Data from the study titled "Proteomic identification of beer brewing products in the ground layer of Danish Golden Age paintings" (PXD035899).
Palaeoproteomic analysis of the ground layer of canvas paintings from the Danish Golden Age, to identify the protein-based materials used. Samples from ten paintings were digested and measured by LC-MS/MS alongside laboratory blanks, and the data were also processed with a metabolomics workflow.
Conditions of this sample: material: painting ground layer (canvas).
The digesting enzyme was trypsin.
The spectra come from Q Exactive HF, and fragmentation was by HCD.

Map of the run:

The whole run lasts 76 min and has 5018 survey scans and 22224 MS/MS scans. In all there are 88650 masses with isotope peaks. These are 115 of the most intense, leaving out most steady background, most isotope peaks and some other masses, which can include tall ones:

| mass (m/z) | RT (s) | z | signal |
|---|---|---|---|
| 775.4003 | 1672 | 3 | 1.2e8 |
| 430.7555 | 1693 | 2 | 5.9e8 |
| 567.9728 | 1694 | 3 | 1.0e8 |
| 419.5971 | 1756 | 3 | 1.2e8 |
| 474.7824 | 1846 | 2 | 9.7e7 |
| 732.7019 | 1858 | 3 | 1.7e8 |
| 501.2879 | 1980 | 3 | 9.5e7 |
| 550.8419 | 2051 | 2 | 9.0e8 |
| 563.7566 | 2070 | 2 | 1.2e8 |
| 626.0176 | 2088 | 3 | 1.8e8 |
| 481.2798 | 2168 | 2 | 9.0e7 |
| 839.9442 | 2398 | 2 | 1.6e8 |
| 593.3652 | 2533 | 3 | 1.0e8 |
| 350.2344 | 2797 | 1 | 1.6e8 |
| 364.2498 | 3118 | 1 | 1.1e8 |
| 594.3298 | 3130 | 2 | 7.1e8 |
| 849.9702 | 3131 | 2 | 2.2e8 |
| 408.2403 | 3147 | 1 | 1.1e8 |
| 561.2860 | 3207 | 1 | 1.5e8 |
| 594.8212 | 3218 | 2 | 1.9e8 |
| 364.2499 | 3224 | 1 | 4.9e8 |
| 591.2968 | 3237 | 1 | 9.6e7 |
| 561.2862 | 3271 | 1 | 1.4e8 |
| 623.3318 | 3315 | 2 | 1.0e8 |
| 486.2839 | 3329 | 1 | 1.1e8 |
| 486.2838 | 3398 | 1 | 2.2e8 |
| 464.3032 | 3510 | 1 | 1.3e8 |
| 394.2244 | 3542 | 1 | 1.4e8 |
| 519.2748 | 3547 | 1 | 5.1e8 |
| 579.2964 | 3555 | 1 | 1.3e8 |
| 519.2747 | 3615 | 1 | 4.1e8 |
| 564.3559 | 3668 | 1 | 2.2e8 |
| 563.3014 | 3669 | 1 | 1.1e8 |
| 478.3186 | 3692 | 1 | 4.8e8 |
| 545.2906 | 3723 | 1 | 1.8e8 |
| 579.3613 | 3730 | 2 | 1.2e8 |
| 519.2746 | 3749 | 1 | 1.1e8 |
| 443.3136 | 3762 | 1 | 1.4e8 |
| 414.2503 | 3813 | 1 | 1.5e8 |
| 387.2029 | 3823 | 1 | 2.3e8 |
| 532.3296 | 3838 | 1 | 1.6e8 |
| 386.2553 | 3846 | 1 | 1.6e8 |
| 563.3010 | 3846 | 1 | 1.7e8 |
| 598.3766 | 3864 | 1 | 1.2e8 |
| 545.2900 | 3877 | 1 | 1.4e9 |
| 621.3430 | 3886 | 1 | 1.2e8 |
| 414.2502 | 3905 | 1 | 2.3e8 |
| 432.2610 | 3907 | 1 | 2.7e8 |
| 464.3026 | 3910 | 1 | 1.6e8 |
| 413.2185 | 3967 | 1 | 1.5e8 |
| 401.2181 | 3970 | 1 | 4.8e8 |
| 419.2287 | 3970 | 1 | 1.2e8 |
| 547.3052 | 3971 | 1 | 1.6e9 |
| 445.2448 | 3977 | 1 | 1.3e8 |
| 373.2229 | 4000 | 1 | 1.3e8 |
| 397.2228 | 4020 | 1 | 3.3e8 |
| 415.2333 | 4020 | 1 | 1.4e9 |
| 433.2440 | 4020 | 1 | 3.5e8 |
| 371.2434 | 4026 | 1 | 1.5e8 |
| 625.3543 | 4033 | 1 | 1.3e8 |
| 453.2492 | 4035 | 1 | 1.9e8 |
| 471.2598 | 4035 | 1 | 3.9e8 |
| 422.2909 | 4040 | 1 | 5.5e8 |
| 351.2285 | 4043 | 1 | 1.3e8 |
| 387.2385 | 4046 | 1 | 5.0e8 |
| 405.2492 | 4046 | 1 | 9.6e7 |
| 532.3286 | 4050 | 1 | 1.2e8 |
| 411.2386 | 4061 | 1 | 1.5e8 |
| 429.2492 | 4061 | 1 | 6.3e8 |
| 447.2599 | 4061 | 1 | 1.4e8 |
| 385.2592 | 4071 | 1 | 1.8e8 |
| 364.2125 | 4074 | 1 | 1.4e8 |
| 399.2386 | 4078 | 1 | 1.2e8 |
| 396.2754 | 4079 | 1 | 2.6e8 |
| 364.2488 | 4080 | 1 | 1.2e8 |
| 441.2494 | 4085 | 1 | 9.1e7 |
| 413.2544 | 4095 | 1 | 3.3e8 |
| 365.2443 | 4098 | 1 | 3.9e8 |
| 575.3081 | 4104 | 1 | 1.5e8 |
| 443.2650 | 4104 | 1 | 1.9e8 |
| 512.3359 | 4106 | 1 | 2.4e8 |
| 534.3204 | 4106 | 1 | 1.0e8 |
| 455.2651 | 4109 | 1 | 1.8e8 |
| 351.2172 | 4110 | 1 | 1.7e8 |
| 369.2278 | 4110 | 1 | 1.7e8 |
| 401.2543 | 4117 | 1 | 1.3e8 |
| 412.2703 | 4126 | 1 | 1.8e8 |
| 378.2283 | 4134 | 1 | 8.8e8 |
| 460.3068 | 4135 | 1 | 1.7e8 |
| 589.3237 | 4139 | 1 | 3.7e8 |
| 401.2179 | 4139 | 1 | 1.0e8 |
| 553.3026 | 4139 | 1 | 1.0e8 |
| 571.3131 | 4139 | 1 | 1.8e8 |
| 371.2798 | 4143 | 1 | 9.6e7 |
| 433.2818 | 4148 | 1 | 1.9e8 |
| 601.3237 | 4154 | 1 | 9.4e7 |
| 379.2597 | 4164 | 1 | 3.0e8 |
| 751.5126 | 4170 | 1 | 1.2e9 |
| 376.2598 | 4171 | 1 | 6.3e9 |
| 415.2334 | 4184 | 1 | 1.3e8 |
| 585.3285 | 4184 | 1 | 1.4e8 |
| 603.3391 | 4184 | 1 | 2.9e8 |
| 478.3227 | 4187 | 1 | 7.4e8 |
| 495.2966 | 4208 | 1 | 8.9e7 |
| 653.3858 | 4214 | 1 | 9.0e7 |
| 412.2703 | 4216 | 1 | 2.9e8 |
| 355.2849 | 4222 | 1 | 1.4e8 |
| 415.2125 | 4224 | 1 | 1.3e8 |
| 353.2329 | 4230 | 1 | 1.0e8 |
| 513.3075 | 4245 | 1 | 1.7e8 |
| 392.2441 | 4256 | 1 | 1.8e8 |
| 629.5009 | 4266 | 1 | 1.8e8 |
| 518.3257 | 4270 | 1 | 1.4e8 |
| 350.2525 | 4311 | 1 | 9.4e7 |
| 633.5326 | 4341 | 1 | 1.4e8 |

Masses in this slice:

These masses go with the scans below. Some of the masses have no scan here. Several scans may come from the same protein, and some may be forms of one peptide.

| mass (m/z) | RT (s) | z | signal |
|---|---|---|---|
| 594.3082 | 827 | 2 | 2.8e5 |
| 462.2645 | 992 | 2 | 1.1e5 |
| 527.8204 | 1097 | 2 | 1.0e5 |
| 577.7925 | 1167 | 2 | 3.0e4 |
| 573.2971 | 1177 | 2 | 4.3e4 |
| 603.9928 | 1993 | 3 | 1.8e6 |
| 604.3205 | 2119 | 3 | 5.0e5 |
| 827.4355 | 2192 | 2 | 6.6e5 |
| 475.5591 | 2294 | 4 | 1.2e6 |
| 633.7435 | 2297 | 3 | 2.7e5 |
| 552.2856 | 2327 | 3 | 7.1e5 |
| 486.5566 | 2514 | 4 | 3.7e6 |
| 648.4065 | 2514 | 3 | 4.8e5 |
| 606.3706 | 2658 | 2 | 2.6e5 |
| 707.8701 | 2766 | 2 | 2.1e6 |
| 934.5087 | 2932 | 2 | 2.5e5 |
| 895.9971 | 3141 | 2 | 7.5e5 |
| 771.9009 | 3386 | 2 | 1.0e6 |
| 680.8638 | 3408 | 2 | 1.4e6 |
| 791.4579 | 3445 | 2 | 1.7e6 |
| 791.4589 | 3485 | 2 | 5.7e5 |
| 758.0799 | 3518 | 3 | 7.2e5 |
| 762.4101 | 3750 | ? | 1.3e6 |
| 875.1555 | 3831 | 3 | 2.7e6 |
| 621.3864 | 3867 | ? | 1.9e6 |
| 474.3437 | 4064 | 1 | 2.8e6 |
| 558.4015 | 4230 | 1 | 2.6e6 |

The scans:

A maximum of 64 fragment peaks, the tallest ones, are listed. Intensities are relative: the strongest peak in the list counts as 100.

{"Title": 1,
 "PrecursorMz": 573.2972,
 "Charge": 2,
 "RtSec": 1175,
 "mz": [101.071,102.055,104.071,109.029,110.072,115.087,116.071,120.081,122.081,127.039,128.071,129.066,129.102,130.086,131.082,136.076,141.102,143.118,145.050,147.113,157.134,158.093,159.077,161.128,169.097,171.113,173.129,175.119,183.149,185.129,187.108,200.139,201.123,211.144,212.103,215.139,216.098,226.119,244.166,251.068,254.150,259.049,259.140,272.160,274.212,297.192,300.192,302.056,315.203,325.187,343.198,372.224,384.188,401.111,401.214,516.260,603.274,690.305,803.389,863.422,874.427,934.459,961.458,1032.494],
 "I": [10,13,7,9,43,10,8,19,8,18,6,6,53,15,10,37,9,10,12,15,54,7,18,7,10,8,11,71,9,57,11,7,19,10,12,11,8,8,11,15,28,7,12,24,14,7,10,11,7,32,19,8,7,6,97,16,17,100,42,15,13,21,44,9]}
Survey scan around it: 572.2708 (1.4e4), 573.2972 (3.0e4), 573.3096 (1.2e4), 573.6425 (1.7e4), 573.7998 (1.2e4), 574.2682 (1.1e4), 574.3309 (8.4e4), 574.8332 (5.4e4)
Marked peaks: 175.119 y1, 401.214 y3, 603.274 y5, 690.305 y6, 803.389 y7, 874.427 y8, 961.458 y9, 1032.494 y10, 185.129 b2, 272.160 b3, 343.198 b4, 158.093 y1-17, 384.188 y3-17, 254.150 b3-18, 325.187 b4-18, 157.134 a2, 244.166 a3, 315.203 a4, 131.082 internal-AS-28, 159.077 internal-AS, 173.129 internal-IS-28, 201.123 internal-IS, 102.055 imm(E)
Peptide candidates:
#1 LASAISSN[+0.9840]PER (confidence 0.98)

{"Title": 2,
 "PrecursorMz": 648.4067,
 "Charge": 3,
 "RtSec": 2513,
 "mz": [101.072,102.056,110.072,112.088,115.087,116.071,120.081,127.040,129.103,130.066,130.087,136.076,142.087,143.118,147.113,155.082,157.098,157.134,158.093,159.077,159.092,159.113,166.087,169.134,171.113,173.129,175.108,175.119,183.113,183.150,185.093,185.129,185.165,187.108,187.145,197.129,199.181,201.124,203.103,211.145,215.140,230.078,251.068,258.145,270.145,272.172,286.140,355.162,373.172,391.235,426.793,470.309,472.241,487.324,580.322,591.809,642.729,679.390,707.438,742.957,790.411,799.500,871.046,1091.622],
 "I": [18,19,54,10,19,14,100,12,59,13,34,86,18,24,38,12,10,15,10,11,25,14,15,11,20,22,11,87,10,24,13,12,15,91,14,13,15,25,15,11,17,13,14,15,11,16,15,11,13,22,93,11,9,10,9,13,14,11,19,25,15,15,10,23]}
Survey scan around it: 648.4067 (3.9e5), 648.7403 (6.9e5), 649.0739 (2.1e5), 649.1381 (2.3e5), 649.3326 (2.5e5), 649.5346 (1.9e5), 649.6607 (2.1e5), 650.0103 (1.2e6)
Marked peaks: 175.119 y1, 470.309 y4, 426.793 y7(2+), 1091.622 b10, 158.093 y1-17, 707.438 y12-17(2+), 742.957 y13-17(2+), 799.500 y14-17(2+), 115.087 a2, 642.729 precursor-17(3+), 112.088 imm(R-17)
Peptide candidates:
#1 AAK[+58.0055]IAPRPLDLLRPVVR (confidence 0.35)
#2 other (confidence 0.65)

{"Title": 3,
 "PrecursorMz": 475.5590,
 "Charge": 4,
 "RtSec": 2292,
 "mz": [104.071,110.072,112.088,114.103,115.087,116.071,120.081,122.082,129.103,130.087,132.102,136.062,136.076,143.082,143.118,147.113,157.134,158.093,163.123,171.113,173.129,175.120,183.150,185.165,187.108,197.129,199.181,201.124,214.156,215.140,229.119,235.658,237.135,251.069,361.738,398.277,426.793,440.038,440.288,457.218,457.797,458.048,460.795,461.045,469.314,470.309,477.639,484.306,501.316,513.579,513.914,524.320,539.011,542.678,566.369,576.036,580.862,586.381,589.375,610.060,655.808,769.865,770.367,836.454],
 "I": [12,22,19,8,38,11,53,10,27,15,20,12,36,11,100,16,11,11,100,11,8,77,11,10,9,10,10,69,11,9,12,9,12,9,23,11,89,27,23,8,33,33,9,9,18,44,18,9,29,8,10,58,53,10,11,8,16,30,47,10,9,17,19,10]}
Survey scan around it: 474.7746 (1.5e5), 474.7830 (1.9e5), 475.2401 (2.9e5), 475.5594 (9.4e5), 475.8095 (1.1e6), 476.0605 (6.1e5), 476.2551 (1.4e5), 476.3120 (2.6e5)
Marked peaks: 175.120 y1, 470.309 y4, 235.658 y4(2+), 426.793 y7(2+), 484.306 y8(2+), 589.375 y10(2+), 477.639 y12(3+), 501.316 y13(3+), 539.011 y14(3+), 586.381 y15(3+), 440.038 y15(4+), 610.060 y16(3+), 143.082 b2, 398.277 b4, 469.314 b5, 566.369 b6, 361.738 b7(2+), 524.320 b10(2+), 580.862 b11(2+), 542.678 b15(3+), 158.093 y1-17, 457.797 b9-18(2+), 115.087 a2, 197.129 internal-PV, 201.124 internal-LD-28, 214.156 internal-AK[+14.0157], 229.119 internal-LD, 112.088 imm(R-17), 440.288 y15(4+) M+1
Peptide candidates:
#1 AAK[+14.0157]IAPRPLDLLRPVVR (confidence 0.85)
#2 other (confidence 0.15)

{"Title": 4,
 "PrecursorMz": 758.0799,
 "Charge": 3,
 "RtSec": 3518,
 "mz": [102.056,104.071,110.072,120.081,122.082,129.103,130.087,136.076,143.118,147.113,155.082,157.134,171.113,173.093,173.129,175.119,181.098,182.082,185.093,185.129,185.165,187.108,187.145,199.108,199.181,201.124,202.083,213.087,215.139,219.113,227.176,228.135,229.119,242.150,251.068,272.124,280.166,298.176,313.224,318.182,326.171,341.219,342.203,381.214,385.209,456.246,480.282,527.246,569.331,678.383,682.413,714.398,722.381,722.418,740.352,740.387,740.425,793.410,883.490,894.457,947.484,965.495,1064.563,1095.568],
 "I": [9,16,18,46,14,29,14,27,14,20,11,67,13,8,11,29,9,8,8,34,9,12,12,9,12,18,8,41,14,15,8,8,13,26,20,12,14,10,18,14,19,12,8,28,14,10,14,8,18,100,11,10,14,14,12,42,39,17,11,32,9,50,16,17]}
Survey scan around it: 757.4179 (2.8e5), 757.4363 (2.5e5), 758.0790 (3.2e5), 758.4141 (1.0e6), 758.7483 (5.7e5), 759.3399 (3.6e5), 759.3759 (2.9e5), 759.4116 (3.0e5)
Marked peaks: 147.113 y1, 381.214 y3, 480.282 y4, 678.383 y6, 793.410 y7, 894.457 y8, 965.495 y9, 1064.563 y10, 185.129 b2, 242.150 b3, 341.219 b4, 456.246 b5, 569.331 b6, 682.413 b7, 883.490 b9, 1095.568 b11, 129.103 y1-18, 130.087 y1-17, 947.484 y9-18, 157.134 a2, 313.224 a4, 143.118 internal-IG-28, 155.082 internal-AT-18, 171.113 internal-IG, 173.093 internal-AT, 173.129 internal-LS-28, 181.098 internal-PT-18, 185.093 internal-PD-28, 187.108 internal-VS, 199.108 internal-PT, 199.181 internal-LL-28, 201.124 internal-LS, 202.083 internal-SN, 213.087 internal-PD, 227.176 internal-LL, 229.119 internal-DL, 272.124 internal-GVD, 280.166 internal-PTV-18, 298.176 internal-PTV, 326.171 internal-PDL, 342.203 internal-DLL, 385.209 internal-IGVD, 120.081 imm(F)
Peptide candidates:
#1 AIGVDLLSNPDLVATDPTVSFK (confidence 0.99)

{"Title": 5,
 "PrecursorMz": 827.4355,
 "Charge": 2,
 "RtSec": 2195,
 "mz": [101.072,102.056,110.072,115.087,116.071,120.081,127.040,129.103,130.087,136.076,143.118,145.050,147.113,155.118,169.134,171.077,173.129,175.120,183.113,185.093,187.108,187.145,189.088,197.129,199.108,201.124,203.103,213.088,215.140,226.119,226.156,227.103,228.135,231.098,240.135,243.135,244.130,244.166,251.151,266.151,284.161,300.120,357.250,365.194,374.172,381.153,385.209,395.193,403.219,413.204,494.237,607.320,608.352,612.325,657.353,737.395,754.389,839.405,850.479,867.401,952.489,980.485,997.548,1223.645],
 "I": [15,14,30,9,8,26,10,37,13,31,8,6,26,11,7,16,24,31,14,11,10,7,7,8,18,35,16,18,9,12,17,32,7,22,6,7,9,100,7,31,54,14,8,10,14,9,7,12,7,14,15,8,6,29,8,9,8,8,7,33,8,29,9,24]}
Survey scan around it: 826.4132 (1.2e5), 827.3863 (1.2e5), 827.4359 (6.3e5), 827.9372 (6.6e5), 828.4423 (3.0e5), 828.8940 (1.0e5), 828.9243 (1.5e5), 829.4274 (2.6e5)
Marked peaks: 147.113 y1, 244.166 y2, 357.250 y3, 608.352 y5, 737.395 y6, 850.479 y7, 997.548 y8, 1223.645 y10, 612.325 y10(2+), 201.124 b2, 129.103 y1-18, 130.087 y1-17, 226.156 y2-18, 183.113 b2-18, 284.161 b3-18, 413.204 b4-18, 173.129 a2, 171.077 internal-ST-18, 189.088 internal-ST, 199.108 internal-EP-28, 203.103 internal-TE-28, 213.088 internal-TE-18, 215.140 internal-IE-28, 227.103 internal-EP, 231.098 internal-TE, 243.135 internal-IE, 251.151 internal-HI, 365.194 internal-NHI, 374.172 internal-PEF, 381.153 internal-ENH, 494.237 internal-IENH, 102.056 imm(E), 110.072 imm(H), 120.081 imm(F)
Peptide candidates:
#1 LSTEPEFIENHIPK (confidence 0.99)

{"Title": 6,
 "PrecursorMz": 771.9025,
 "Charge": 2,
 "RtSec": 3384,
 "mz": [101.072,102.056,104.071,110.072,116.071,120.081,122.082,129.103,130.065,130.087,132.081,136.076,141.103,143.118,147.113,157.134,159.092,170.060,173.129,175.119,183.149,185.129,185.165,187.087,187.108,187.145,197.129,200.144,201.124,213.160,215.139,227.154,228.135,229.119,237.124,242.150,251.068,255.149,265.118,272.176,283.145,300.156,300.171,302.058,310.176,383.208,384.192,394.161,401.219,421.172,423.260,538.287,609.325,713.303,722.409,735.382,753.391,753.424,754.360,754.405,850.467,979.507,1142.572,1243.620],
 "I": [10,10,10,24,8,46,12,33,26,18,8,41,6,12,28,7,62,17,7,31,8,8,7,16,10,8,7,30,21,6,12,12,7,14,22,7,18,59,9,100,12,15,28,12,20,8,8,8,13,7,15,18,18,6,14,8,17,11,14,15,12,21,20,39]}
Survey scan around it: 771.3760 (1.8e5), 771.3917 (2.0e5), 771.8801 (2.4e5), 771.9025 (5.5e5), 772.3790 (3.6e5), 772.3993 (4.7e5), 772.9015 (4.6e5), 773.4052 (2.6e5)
Marked peaks: none made
Peptide candidates: unknown

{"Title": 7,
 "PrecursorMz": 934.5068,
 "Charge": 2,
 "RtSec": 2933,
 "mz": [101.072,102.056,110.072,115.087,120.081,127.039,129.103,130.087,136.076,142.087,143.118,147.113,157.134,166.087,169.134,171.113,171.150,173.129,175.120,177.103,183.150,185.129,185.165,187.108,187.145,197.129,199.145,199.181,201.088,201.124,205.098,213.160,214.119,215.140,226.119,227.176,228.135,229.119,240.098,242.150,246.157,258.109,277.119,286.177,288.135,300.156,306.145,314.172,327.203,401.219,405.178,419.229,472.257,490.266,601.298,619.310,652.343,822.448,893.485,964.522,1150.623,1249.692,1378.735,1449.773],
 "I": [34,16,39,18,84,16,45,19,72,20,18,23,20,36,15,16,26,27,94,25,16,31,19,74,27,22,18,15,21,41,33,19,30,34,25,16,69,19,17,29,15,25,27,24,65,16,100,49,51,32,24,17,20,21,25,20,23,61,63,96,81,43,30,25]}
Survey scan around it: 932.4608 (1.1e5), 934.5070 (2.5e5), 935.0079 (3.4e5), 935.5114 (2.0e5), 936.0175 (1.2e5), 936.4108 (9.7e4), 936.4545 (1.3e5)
Marked peaks: 175.120 y1, 246.157 y2, 652.343 y6, 822.448 y8, 893.485 y9, 964.522 y10, 1150.623 y11, 1249.692 y12, 1378.735 y13, 1449.773 y14, 205.098 b2, 306.145 b3, 419.229 b4, 490.266 b5, 619.310 b6, 288.135 b3-18, 401.219 b4-18, 472.257 b5-18, 601.298 b6-18, 177.103 a2, 143.118 internal-GL-28, 157.134 internal-LA-28, 171.113 internal-GL, 185.129 internal-LA, 187.145 internal-TL-28, 197.129 internal-TL-18, 201.088 internal-AE, 201.124 internal-EV-28, 215.140 internal-TL, 229.119 internal-EV, 242.150 internal-AGL, 286.177 internal-VK[+58.0055], 300.156 internal-AEV, 314.172 internal-LAE, 102.056 imm(E), 120.081 imm(F), 136.076 imm(Y)
Peptide candidates:
#1 GFTLAEVK[+58.0055]AAGLTAAYAR (confidence 0.75)
#2 other (confidence 0.25)

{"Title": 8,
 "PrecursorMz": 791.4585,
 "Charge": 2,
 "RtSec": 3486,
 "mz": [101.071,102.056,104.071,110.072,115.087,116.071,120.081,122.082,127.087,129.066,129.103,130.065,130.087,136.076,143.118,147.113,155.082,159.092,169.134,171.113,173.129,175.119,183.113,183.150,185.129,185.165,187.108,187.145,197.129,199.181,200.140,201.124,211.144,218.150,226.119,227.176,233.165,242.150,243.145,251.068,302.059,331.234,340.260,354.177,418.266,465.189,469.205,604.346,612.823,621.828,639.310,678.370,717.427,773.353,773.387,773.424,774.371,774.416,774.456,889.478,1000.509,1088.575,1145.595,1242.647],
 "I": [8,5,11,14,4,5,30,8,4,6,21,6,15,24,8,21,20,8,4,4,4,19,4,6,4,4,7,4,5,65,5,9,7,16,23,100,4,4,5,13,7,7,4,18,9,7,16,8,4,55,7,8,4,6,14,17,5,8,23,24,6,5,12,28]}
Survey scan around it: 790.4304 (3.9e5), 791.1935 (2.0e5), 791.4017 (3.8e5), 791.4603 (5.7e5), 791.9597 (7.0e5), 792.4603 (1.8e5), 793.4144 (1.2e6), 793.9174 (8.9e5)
Marked peaks: 147.113 y1, 218.150 y2, 331.234 y3, 418.266 y4, 604.346 y5, 717.427 y6, 774.456 y7, 889.478 y8, 1088.575 y10, 1145.595 y11, 1242.647 y12, 621.828 y12(2+), 678.370 y13(2+), 227.176 b2, 340.260 b3, 129.103 y1-18, 130.087 y1-17, 200.140 y2-18, 201.124 y2-17, 1000.509 y9-17, 612.823 y12-18(2+), 199.181 a2, 127.087 internal-PG-28, 129.066 internal-GA, 143.118 internal-GL-28, 155.082 internal-PG, 171.113 internal-GL, 183.150 internal-LP-28, 185.129 internal-LA, 211.144 internal-LP, 226.119 internal-PGA, 354.177 internal-PGAQ, 469.205 internal-PGAQD, 101.071 imm(Q), 159.092 imm(W)
Peptide candidates:
#1 ILLPGAQDGLWSLAK (confidence 0.99)

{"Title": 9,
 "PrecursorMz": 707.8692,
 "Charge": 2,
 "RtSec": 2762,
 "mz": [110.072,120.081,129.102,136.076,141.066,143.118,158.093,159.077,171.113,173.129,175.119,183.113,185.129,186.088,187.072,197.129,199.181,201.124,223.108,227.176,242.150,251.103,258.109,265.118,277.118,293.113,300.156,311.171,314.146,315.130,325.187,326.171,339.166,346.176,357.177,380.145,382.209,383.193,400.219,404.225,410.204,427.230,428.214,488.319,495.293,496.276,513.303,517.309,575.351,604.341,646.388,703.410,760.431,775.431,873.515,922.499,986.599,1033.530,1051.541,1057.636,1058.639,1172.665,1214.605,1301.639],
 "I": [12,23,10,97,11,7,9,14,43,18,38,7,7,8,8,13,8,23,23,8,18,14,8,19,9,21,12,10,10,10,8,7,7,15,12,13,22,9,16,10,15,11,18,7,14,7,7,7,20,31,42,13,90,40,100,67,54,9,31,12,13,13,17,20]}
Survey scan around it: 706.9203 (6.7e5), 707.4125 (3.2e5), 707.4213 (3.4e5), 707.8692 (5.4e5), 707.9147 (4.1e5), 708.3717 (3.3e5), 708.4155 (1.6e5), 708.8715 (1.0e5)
Marked peaks: 175.119 y1, 488.319 y4, 575.351 y5, 646.388 y6, 775.431 y7, 922.499 y8, 1051.541 y9, 1214.605 y10, 1301.639 y11, 201.124 b2, 158.093 y1-17, 1033.530 y9-18, 183.113 b2-18, 346.176 b3-18, 173.129 a2, 380.145 internal-SYQ[+0.9840], 120.081 imm(F), 136.076 imm(Y)
Peptide candidates:
#1 ISYQ[+0.9840]FEASSLLR (confidence 0.99)

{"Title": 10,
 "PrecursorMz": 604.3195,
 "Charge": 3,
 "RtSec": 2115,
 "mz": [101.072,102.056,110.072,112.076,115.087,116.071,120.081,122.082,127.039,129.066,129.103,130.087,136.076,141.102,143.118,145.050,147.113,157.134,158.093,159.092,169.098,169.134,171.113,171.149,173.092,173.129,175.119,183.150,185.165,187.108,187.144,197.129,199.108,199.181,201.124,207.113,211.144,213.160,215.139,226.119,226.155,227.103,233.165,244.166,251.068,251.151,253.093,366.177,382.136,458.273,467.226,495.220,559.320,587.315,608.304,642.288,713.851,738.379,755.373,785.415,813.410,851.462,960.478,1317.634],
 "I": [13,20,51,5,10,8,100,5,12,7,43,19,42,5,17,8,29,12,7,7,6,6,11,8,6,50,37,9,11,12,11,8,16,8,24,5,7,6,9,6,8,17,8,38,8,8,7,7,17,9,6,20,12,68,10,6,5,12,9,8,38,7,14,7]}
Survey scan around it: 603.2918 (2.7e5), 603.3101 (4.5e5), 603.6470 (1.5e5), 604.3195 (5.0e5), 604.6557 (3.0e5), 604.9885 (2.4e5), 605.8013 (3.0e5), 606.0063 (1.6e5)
Marked peaks: 147.113 y1, 244.166 y2, 738.379 y6, 851.462 y7, 458.273 b4, 587.315 b5, 813.410 b7, 960.478 b8, 1317.634 b11, 129.103 y1-18, 130.087 y1-17, 226.155 y2-18, 559.320 a5, 785.415 a7, 366.177 internal-N[+0.9840]HI, 382.136 internal-EN[+0.9840]H, 495.220 internal-IEN[+0.9840]H, 102.056 imm(E), 110.072 imm(H), 120.081 imm(F)
Peptide candidates:
#1 RLSTEPEFIEN[+0.9840]HIPK (confidence 0.98)

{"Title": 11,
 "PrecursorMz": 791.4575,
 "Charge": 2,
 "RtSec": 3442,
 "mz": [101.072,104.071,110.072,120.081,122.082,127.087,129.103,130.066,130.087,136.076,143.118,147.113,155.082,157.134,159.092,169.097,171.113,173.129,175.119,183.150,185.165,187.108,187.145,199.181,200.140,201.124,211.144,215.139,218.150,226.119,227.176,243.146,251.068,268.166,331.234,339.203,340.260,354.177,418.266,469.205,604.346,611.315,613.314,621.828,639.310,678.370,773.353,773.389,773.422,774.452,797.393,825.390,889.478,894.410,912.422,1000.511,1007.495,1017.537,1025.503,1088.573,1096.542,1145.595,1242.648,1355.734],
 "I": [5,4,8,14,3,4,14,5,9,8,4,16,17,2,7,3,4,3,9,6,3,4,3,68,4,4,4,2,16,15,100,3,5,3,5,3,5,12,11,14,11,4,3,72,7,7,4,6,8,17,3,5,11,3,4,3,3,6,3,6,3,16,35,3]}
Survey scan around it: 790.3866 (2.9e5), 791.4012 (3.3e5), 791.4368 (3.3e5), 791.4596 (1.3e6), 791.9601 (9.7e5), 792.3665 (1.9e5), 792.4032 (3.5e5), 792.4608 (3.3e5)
The same precursor as scan 8. The peaks in common include scan 8's y5, y7, y8, y10, y11, y12, y12(2+) and y13(2+).
Marked peaks: 147.113 y1, 218.150 y2, 331.234 y3, 418.266 y4, 604.346 y5, 774.452 y7, 889.478 y8, 1017.537 y9, 1088.573 y10, 1145.595 y11, 1242.648 y12, 621.828 y12(2+), 1355.734 y13, 678.370 y13(2+), 227.176 b2, 340.260 b3, 129.103 y1-18, 130.087 y1-17, 200.140 y2-18, 201.124 y2-17, 1000.511 y9-17, 613.314 y12-17(2+), 199.181 a2, 127.087 internal-PG-28, 143.118 internal-GL-28, 155.082 internal-PG, 171.113 internal-GL, 183.150 internal-LP-28, 211.144 internal-LP, 226.119 internal-PGA, 268.166 internal-LPG, 339.203 internal-LPGA, 354.177 internal-PGAQ, 469.205 internal-PGAQD, 101.072 imm(Q), 159.092 imm(W)
Peptide candidates:
#1 ILLPGAQDGLWSLAK (confidence 0.99)

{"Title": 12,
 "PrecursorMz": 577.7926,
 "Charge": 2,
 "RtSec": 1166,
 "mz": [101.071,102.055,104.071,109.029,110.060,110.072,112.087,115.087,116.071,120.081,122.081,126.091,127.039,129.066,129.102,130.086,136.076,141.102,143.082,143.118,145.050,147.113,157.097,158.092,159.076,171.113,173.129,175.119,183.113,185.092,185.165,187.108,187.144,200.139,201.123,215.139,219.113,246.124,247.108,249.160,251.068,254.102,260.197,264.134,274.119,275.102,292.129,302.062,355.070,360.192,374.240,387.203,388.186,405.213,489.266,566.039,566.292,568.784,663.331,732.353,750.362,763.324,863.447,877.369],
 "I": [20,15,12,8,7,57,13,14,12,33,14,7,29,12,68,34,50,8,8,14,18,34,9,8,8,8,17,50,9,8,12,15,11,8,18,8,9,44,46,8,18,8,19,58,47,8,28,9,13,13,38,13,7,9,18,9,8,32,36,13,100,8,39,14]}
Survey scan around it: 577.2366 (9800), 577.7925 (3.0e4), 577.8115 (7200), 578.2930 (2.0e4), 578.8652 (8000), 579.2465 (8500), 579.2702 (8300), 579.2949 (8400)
Marked peaks: 147.113 y1, 260.197 y2, 374.240 y3, 489.266 y4, 663.331 y6, 750.362 y7, 863.447 y8, 292.129 b2, 405.213 b3, 129.102 y1-18, 130.086 y1-17, 732.353 y7-18, 274.119 b2-18, 275.102 b2-17, 387.203 b3-18, 388.186 b3-17, 763.324 b7-18, 877.369 b8-18, 101.071 a1, 264.134 a2, 568.784 precursor-18(2+), 173.129 internal-IS-28, 183.113 internal-IS-18, 201.123 internal-IS, 136.076 imm(Y)
Peptide candidates:
#1 QYISSSDNLK (confidence 0.99)

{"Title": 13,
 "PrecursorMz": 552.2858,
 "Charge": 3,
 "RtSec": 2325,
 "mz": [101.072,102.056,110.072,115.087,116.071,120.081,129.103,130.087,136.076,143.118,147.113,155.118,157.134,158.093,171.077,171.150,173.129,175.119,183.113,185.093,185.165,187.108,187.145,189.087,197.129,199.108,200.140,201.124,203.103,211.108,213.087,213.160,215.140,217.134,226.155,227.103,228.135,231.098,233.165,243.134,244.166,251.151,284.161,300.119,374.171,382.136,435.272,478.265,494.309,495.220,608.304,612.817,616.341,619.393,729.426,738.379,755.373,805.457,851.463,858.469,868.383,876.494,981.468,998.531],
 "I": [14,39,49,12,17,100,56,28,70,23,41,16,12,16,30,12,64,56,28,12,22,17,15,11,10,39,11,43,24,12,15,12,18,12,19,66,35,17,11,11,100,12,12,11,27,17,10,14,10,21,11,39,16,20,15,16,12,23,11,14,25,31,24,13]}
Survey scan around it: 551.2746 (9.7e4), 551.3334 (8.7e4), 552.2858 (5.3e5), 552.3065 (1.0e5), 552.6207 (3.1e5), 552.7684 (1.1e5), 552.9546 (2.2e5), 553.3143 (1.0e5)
Relative to scan 5, the neutral mass is about 0.98 Da heavier. Recurring here: scan 5's b2, y1 and y2. Moved by the same mass, divided by the ion's charge: that scan's y6 to 738.379, y7 to 851.463, y8 to 998.531, y10(2+) to 612.817.
Marked peaks: 147.113 y1, 244.166 y2, 494.309 y4, 738.379 y6, 851.463 y7, 998.531 y8, 612.817 y10(2+), 201.124 b2, 129.103 y1-18, 130.087 y1-17, 226.155 y2-18, 183.113 b2-18, 284.161 b3-18, 173.129 a2, 374.171 internal-PEF, 382.136 internal-EN[+0.9840]H, 495.220 internal-IEN[+0.9840]H, 102.056 imm(E), 110.072 imm(H), 120.081 imm(F)
Peptide candidates:
#1 LSTEPEFIEN[+0.9840]HIPK (confidence 0.95)

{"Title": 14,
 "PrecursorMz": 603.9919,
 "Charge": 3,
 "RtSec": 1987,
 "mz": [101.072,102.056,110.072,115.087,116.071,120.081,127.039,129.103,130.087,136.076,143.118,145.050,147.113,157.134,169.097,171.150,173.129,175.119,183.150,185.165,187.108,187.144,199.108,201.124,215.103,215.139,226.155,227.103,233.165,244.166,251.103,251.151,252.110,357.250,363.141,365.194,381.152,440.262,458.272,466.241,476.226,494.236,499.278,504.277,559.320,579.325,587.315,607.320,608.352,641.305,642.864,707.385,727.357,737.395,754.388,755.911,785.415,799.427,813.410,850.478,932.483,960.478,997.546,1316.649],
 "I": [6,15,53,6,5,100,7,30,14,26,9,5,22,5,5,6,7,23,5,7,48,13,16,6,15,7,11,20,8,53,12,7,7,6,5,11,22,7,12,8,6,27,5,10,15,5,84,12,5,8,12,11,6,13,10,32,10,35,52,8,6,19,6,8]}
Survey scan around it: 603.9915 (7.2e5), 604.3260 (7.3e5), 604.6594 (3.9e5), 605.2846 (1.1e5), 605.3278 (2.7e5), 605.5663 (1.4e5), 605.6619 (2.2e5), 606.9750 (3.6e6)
Relative to scan 10, the neutral mass is about 0.98 Da lighter. The peaks in common include that scan's b4, b5, b7, b8, y1 and y2. Moved by the same mass: that scan's b11 to 1316.649, y6 to 737.395, y7 to 850.478.
Marked peaks: 147.113 y1, 244.166 y2, 357.250 y3, 608.352 y5, 737.395 y6, 850.478 y7, 997.546 y8, 499.278 y8(2+), 458.272 b4, 587.315 b5, 813.410 b7, 960.478 b8, 1316.649 b11, 727.357 b12(2+), 129.103 y1-18, 130.087 y1-17, 226.155 y2-18, 440.262 b4-18, 559.320 a5, 785.415 a7, 932.483 a8, 173.129 internal-LS-28, 199.108 internal-EP-28, 201.124 internal-LS, 227.103 internal-EP, 251.151 internal-HI, 252.110 internal-NH, 363.141 internal-ENH-18, 365.194 internal-NHI, 381.152 internal-ENH, 494.236 internal-IENH, 102.056 imm(E), 110.072 imm(H), 120.081 imm(F)
Peptide candidates:
#1 RLSTEPEFIENHIPK (confidence 0.99)

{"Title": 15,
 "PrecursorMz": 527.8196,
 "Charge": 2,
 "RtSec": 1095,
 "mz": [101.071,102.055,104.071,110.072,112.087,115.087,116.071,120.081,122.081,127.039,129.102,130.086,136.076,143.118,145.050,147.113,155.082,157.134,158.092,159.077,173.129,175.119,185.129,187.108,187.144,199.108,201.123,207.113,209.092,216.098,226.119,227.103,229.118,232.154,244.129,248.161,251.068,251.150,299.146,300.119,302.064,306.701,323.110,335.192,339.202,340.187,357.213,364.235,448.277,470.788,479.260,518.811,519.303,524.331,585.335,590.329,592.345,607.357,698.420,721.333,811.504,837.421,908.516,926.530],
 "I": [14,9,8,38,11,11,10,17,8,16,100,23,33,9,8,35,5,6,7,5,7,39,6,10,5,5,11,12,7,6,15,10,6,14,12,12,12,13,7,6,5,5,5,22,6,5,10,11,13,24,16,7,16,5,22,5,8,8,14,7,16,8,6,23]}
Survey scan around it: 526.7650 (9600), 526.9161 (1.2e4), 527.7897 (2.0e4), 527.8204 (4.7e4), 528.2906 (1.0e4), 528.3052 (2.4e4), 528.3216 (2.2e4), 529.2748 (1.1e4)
Marked peaks: 147.113 y1, 248.161 y2, 335.192 y3, 448.277 y4, 698.420 y6, 926.530 y8, 357.213 b3, 607.357 b5, 908.516 b8, 129.102 y1-18, 130.086 y1-17, 339.202 b3-18, 340.187 b3-17, 590.329 b5-17, 518.811 precursor-18(2+), 519.303 precursor-17(2+), 364.235 internal-HLL, 479.260 internal-IDHL, 110.072 imm(H)
Peptide candidates:
#1 KIDHLLSTK (confidence 0.55)
#2 KIHDLLSTK (confidence 0.20)
#3 other (confidence 0.25)
These differ by one swap of neighbours.

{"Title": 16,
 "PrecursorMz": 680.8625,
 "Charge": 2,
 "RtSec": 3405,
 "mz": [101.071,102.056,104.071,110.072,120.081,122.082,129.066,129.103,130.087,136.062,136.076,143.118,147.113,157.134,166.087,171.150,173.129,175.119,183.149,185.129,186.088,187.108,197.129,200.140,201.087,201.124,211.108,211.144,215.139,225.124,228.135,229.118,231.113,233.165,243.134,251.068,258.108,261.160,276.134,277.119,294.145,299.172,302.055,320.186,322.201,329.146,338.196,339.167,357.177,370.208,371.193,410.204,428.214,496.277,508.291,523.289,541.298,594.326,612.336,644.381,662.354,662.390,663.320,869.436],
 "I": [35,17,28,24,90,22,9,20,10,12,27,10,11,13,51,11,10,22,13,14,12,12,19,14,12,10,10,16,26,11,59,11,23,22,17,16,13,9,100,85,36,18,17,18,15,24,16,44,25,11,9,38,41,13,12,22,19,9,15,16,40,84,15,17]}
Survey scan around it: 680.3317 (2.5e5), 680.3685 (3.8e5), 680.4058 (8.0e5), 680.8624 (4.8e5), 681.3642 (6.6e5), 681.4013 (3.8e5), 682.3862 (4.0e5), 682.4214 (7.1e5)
Marked peaks: 166.087 y1, 294.145 y2, 243.134 b2, 357.177 b3, 428.214 b4, 541.298 b5, 612.336 b6, 869.436 b8, 276.134 y2-18, 277.119 y2-17, 225.124 b2-18, 339.167 b3-18, 410.204 b4-18, 523.289 b5-18, 594.326 b6-18, 102.056 a1, 215.139 a2, 299.172 internal-LNA, 329.146 internal-AEQ, 370.208 internal-NALA, 101.071 imm(Q), 120.081 imm(F)
Peptide candidates:
#1 ELNALAEQVVQF (confidence 0.99)

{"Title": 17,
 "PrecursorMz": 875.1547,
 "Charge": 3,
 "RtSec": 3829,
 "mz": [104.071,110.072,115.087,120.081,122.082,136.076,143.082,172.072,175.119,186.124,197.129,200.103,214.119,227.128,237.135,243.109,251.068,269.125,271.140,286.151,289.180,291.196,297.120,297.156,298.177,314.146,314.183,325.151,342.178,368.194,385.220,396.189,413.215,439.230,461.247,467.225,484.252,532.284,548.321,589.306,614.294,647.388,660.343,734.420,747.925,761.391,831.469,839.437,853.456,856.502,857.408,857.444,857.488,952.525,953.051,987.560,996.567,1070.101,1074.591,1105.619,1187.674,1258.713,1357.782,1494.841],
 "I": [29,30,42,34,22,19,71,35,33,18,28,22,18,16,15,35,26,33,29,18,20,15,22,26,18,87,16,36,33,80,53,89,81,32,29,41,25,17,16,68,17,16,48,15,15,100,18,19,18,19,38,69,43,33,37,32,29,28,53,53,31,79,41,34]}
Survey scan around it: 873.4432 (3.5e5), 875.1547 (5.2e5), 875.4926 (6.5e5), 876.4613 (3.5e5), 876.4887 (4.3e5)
Marked peaks: 175.119 y1, 461.247 y5, 532.284 y6, 589.306 y7, 660.343 y8, 761.391 y9, 987.560 y11, 1074.591 y12, 1187.674 y13, 1258.713 y14, 1357.782 y15, 1494.841 y16, 747.925 y16(2+), 953.051 y20(2+), 996.567 y21(2+), 1070.101 y22(2+), 1105.619 y23(2+), 143.082 b2, 200.103 b3, 314.146 b4, 413.215 b5, 484.252 b6, 286.151 y7-18(2+), 857.444 y10-17, 297.120 b4-17, 396.189 b5-17, 467.225 b6-17, 614.294 b7-17, 115.087 a2, 385.220 a5, 172.072 internal-GN, 186.124 internal-NV-28, 214.119 internal-NV, 237.135 internal-HV, 243.109 internal-AGN, 271.140 internal-GNV, 298.177 internal-SPL, 342.178 internal-AGNV, 548.321 internal-PLSLH, 647.388 internal-PLSLHV, 110.072 imm(H), 120.081 imm(F)
Peptide candidates:
#1 AAGNVAFSPLSLHVALSLITAGAGGATR at M+1 (confidence 0.99)

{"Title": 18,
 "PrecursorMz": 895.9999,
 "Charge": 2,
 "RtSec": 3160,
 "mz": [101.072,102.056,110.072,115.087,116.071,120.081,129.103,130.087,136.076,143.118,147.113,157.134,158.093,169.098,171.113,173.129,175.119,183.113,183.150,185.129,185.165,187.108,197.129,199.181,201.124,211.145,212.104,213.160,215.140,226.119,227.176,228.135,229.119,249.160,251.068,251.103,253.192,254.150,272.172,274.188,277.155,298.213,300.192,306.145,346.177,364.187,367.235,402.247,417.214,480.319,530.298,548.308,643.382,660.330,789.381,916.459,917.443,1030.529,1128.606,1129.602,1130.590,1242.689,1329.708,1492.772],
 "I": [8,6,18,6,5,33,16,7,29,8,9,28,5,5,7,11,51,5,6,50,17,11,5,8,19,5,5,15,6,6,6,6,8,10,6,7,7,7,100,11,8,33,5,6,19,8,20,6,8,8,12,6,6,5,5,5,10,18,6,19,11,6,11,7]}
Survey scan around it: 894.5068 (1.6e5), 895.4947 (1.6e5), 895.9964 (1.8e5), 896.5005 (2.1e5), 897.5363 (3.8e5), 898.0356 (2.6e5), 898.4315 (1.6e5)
Marked peaks: none made
Peptide candidates: no confident match

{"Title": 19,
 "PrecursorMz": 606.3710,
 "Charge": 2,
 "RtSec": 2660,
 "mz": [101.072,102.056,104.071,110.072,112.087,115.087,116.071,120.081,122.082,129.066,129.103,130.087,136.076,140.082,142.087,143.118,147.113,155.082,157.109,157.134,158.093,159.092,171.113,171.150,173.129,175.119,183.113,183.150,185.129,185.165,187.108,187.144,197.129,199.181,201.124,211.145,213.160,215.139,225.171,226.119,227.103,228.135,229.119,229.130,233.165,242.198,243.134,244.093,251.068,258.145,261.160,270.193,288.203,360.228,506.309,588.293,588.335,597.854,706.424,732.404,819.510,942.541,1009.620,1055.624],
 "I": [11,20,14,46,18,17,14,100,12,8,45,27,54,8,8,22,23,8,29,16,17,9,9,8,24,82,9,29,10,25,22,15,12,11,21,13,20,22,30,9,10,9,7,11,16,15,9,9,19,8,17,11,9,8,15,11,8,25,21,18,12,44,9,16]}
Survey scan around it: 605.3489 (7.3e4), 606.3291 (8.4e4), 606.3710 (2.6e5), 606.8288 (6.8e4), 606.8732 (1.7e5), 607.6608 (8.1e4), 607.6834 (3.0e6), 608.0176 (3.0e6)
Marked peaks: 175.119 y1, 506.309 y4, 732.404 y6, 942.541 y8, 1055.624 y9, 270.193 b2, 706.424 b6, 819.510 b7, 157.109 y1-18, 158.093 y1-17, 229.130 y2-17, 242.198 a2, 597.854 precursor-17(2+), 102.056 imm(E), 112.087 imm(R-17), 120.081 imm(F)
Peptide candidates:
#1 RIPIPELFAR (confidence 0.99)

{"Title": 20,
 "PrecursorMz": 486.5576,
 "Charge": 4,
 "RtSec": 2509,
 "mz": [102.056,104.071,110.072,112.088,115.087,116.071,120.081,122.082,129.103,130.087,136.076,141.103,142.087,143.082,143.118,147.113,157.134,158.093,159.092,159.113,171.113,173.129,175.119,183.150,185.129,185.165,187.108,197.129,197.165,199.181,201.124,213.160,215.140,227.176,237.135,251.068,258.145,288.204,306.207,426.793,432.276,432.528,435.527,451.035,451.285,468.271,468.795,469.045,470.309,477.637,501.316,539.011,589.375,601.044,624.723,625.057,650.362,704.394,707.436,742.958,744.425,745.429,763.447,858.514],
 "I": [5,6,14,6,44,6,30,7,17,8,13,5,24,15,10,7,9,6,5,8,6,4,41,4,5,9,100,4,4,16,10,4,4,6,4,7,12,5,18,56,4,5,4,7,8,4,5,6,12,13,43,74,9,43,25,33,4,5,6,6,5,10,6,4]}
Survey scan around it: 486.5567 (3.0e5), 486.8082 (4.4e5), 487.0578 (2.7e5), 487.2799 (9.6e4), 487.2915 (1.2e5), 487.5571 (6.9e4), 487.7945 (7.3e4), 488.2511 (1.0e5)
Against scan 3, this peptide measures about 43.99 Da heavier. Shared peaks include scan 3's b2, y1, y4, y7(2+), y10(2+), y12(3+), y13(3+) and y14(3+). Moved by the same mass, divided by the ion's charge: scan 3's y15(3+) to 601.044, y15(4+) to 451.035, y16(3+) to 624.723.
Marked peaks: 175.119 y1, 470.309 y4, 426.793 y7(2+), 589.375 y10(2+), 477.637 y12(3+), 501.316 y13(3+), 539.011 y14(3+), 601.044 y15(3+), 451.035 y15(4+), 624.723 y16(3+), 468.795 y16(4+), 143.082 b2, 158.093 y1-17, 707.436 y12-17(2+), 742.958 y13-17(2+), 115.087 a2, 157.134 internal-IA-28, 185.129 internal-IA, 197.129 internal-PV, 199.181 internal-LL-28, 227.176 internal-LL, 258.145 internal-AK[+58.0055], 112.088 imm(R-17), 451.285 y15(4+) M+1, 469.045 y16(4+) M+1, 625.057 y16(3+) M+1
Peptide candidates:
#1 AAK[+58.0055]IAPRPLDLLRPVVR (confidence 0.70)
#2 other (confidence 0.30)

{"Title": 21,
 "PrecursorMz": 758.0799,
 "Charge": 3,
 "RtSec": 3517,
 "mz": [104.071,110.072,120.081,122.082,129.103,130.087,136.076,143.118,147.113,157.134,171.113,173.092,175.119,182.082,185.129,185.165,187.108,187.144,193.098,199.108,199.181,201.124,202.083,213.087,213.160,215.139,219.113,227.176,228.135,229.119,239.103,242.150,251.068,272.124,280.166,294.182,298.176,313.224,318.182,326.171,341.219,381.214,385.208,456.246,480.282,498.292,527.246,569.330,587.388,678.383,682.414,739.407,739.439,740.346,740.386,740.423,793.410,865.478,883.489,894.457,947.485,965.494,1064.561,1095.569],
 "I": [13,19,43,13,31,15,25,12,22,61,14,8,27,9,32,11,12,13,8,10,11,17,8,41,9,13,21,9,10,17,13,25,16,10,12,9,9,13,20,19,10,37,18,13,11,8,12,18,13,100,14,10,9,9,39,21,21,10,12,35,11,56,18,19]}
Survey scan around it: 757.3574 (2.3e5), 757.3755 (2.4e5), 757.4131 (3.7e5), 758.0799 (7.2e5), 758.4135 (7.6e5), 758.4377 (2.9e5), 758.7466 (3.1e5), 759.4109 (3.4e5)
Same precursor as scan 4 and at about the same time. Recurring here: that scan's y1, y3, y4, y6, y7, y8, y9 and y10.
Marked peaks: 147.113 y1, 294.182 y2, 381.214 y3, 480.282 y4, 678.383 y6, 793.410 y7, 894.457 y8, 965.494 y9, 1064.561 y10, 185.129 b2, 242.150 b3, 341.219 b4, 456.246 b5, 569.330 b6, 682.414 b7, 883.489 b9, 1095.569 b11, 129.103 y1-18, 130.087 y1-17, 947.485 y9-18, 865.478 b9-18, 157.134 a2, 313.224 a4, 143.118 internal-IG-28, 171.113 internal-IG, 173.092 internal-AT, 185.165 internal-LV-28, 187.108 internal-VS, 199.108 internal-PT, 199.181 internal-LL-28, 201.124 internal-LS, 202.083 internal-SN, 213.087 internal-PD, 213.160 internal-LV, 227.176 internal-LL, 229.119 internal-DL, 272.124 internal-GVD, 280.166 internal-PTV-18, 298.176 internal-PTV, 326.171 internal-PDL, 385.208 internal-IGVD, 120.081 imm(F)
Peptide candidates:
#1 AIGVDLLSNPDLVATDPTVSFK (confidence 0.99)

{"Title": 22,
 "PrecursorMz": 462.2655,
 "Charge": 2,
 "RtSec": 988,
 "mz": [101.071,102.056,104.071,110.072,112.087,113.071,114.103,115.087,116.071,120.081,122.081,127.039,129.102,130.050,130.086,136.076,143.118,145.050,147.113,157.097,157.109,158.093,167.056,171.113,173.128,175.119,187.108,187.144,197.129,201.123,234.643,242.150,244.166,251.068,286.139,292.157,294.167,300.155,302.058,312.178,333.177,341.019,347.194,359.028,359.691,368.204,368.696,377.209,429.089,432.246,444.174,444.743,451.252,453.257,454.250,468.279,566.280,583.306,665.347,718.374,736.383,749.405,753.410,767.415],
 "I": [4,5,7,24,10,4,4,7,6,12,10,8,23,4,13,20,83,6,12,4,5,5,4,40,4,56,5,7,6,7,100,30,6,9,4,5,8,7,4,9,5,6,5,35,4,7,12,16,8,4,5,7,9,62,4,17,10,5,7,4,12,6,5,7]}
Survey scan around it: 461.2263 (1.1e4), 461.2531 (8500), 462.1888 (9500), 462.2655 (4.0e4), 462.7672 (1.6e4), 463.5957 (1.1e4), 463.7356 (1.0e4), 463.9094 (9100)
Marked peaks: 175.119 y1, 468.279 y3, 583.306 y4, 292.157 y4(2+), 753.410 y6, 377.209 y6(2+), 171.113 b2, 242.150 b3, 749.405 b7, 157.109 y1-18, 158.093 y1-17, 451.252 y3-17, 566.280 y4-17, 665.347 y5-17, 333.177 y5-17(2+), 736.383 y6-17, 368.204 y6-18(2+), 368.696 y6-17(2+), 143.118 a2, 453.257 precursor-18(2+), 286.139 internal-AVD, 294.167 internal-HR, 110.072 imm(H), 112.087 imm(R-17)
Peptide candidates:
#1 GIAVDHRR (confidence 0.95)

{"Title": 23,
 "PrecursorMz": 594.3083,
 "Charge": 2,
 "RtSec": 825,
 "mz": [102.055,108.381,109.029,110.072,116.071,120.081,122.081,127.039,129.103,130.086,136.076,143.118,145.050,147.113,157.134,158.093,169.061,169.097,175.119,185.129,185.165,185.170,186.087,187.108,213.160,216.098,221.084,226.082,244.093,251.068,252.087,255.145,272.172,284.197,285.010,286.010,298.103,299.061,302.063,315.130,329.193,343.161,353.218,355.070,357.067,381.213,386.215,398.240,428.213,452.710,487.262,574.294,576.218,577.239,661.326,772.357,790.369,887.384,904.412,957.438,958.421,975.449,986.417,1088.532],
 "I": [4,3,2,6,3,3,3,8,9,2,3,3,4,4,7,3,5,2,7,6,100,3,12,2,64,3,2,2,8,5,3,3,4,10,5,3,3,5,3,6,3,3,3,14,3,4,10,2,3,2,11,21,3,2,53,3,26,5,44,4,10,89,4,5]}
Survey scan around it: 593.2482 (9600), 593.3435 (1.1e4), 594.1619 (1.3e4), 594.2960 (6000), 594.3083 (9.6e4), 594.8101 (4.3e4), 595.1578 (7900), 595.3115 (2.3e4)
Marked peaks: 175.119 y1, 272.172 y2, 329.193 y3, 386.215 y4, 487.262 y5, 574.294 y6, 661.326 y7, 790.369 y8, 904.412 y9, 452.710 y9(2+), 975.449 y10, 1088.532 y11, 213.160 b2, 284.197 b3, 398.240 b4, 158.093 y1-17, 255.145 y2-17, 772.357 y8-18, 887.384 y9-17, 957.438 y10-18, 958.421 y10-17, 381.213 b4-17, 185.165 a2, 157.134 internal-LA-28, 185.129 internal-LA, 186.087 internal-AN, 216.098 internal-TGG, 226.082 internal-NE-18, 244.093 internal-NE, 315.130 internal-ANE, 428.213 internal-LANE, 102.055 imm(E)
Peptide candidates:
#1 VLANESSTGGPR (confidence 0.99)

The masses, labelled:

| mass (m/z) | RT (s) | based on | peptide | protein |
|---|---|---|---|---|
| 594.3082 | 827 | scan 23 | VLANESSTGGPR | PAZ1 |
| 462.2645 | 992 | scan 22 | GIAVDHRR | RPL13A (or a close relative) |
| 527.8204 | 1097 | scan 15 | KIDHLLSTK (uncertain) | - |
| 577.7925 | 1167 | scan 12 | QYISSSDNLK | PAZ1 |
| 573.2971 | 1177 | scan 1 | LASAISSN[+0.9840]PER | a variant or close relative of PAZ1 |
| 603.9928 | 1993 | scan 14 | RLSTEPEFIENHIPK | PAZ1 |
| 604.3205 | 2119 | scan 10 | RLSTEPEFIEN[+0.9840]HIPK | PAZ1 |
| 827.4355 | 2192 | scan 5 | LSTEPEFIENHIPK | PAZ1 |
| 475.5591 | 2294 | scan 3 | AAK[+14.0157]IAPRPLDLLRPVVR | RPL13A (or a close relative) |
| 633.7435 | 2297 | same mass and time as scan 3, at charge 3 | AAK[+14.0157]IAPRPLDLLRPVVR | RPL13A (or a close relative) |
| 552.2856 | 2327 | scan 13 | LSTEPEFIEN[+0.9840]HIPK | PAZ1 |
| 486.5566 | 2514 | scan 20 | AAK[+58.0055]IAPRPLDLLRPVVR (uncertain) | RPL13A (or a close relative), if the peptide is right |
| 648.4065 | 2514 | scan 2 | AAK[+58.0055]IAPRPLDLLRPVVR (only a guess) | RPL13A (or a close relative), if the peptide is right |
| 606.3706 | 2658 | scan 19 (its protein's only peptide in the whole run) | RIPIPELFAR | mitochondrial processing peptidase (A0A3B6JNG4) (rests on one peptide) |
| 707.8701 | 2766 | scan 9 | ISYQ[+0.9840]FEASSLLR | PAZ1 |
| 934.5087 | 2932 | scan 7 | GFTLAEVK[+58.0055]AAGLTAAYAR (uncertain) | RPL13A (or a close relative), if the peptide is right |
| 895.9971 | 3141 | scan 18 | unlabelled | - |
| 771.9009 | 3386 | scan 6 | unlabelled | - |
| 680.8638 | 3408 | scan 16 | ELNALAEQVVQF | PAZ1 |
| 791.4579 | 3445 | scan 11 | ILLPGAQDGLWSLAK | PAZ1 |
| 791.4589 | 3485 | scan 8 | ILLPGAQDGLWSLAK | PAZ1 |
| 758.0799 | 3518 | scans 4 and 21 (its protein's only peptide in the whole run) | AIGVDLLSNPDLVATDPTVSFK | chitinase (A0A3B6RSS7) (rests on one peptide) |
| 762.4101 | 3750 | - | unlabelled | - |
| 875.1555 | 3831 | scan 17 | AAGNVAFSPLSLHVALSLITAGAGGATR at M+1 | a variant or close relative of PAZ1 |
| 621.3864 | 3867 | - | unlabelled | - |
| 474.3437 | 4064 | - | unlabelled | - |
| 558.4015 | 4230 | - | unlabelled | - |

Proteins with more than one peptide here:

- Scans 1, 5, 8, 9, 10, 11, 12, 13, 14, 16, 17 and 23: 9 peptides of Serpin-Z4 (PAZ1, P06293, Hordeum vulgare) or of its close relatives.
- Scans 3 and 22: 2 peptides of Large ribosomal subunit protein eL13A (RPL13A, Q12690, Saccharomyces cerevisiae). These scans cover residues 43-59 and 94-101 of its 199 residues. Each could also come from a close relative. Scans 2, 7 and 20 may belong here too.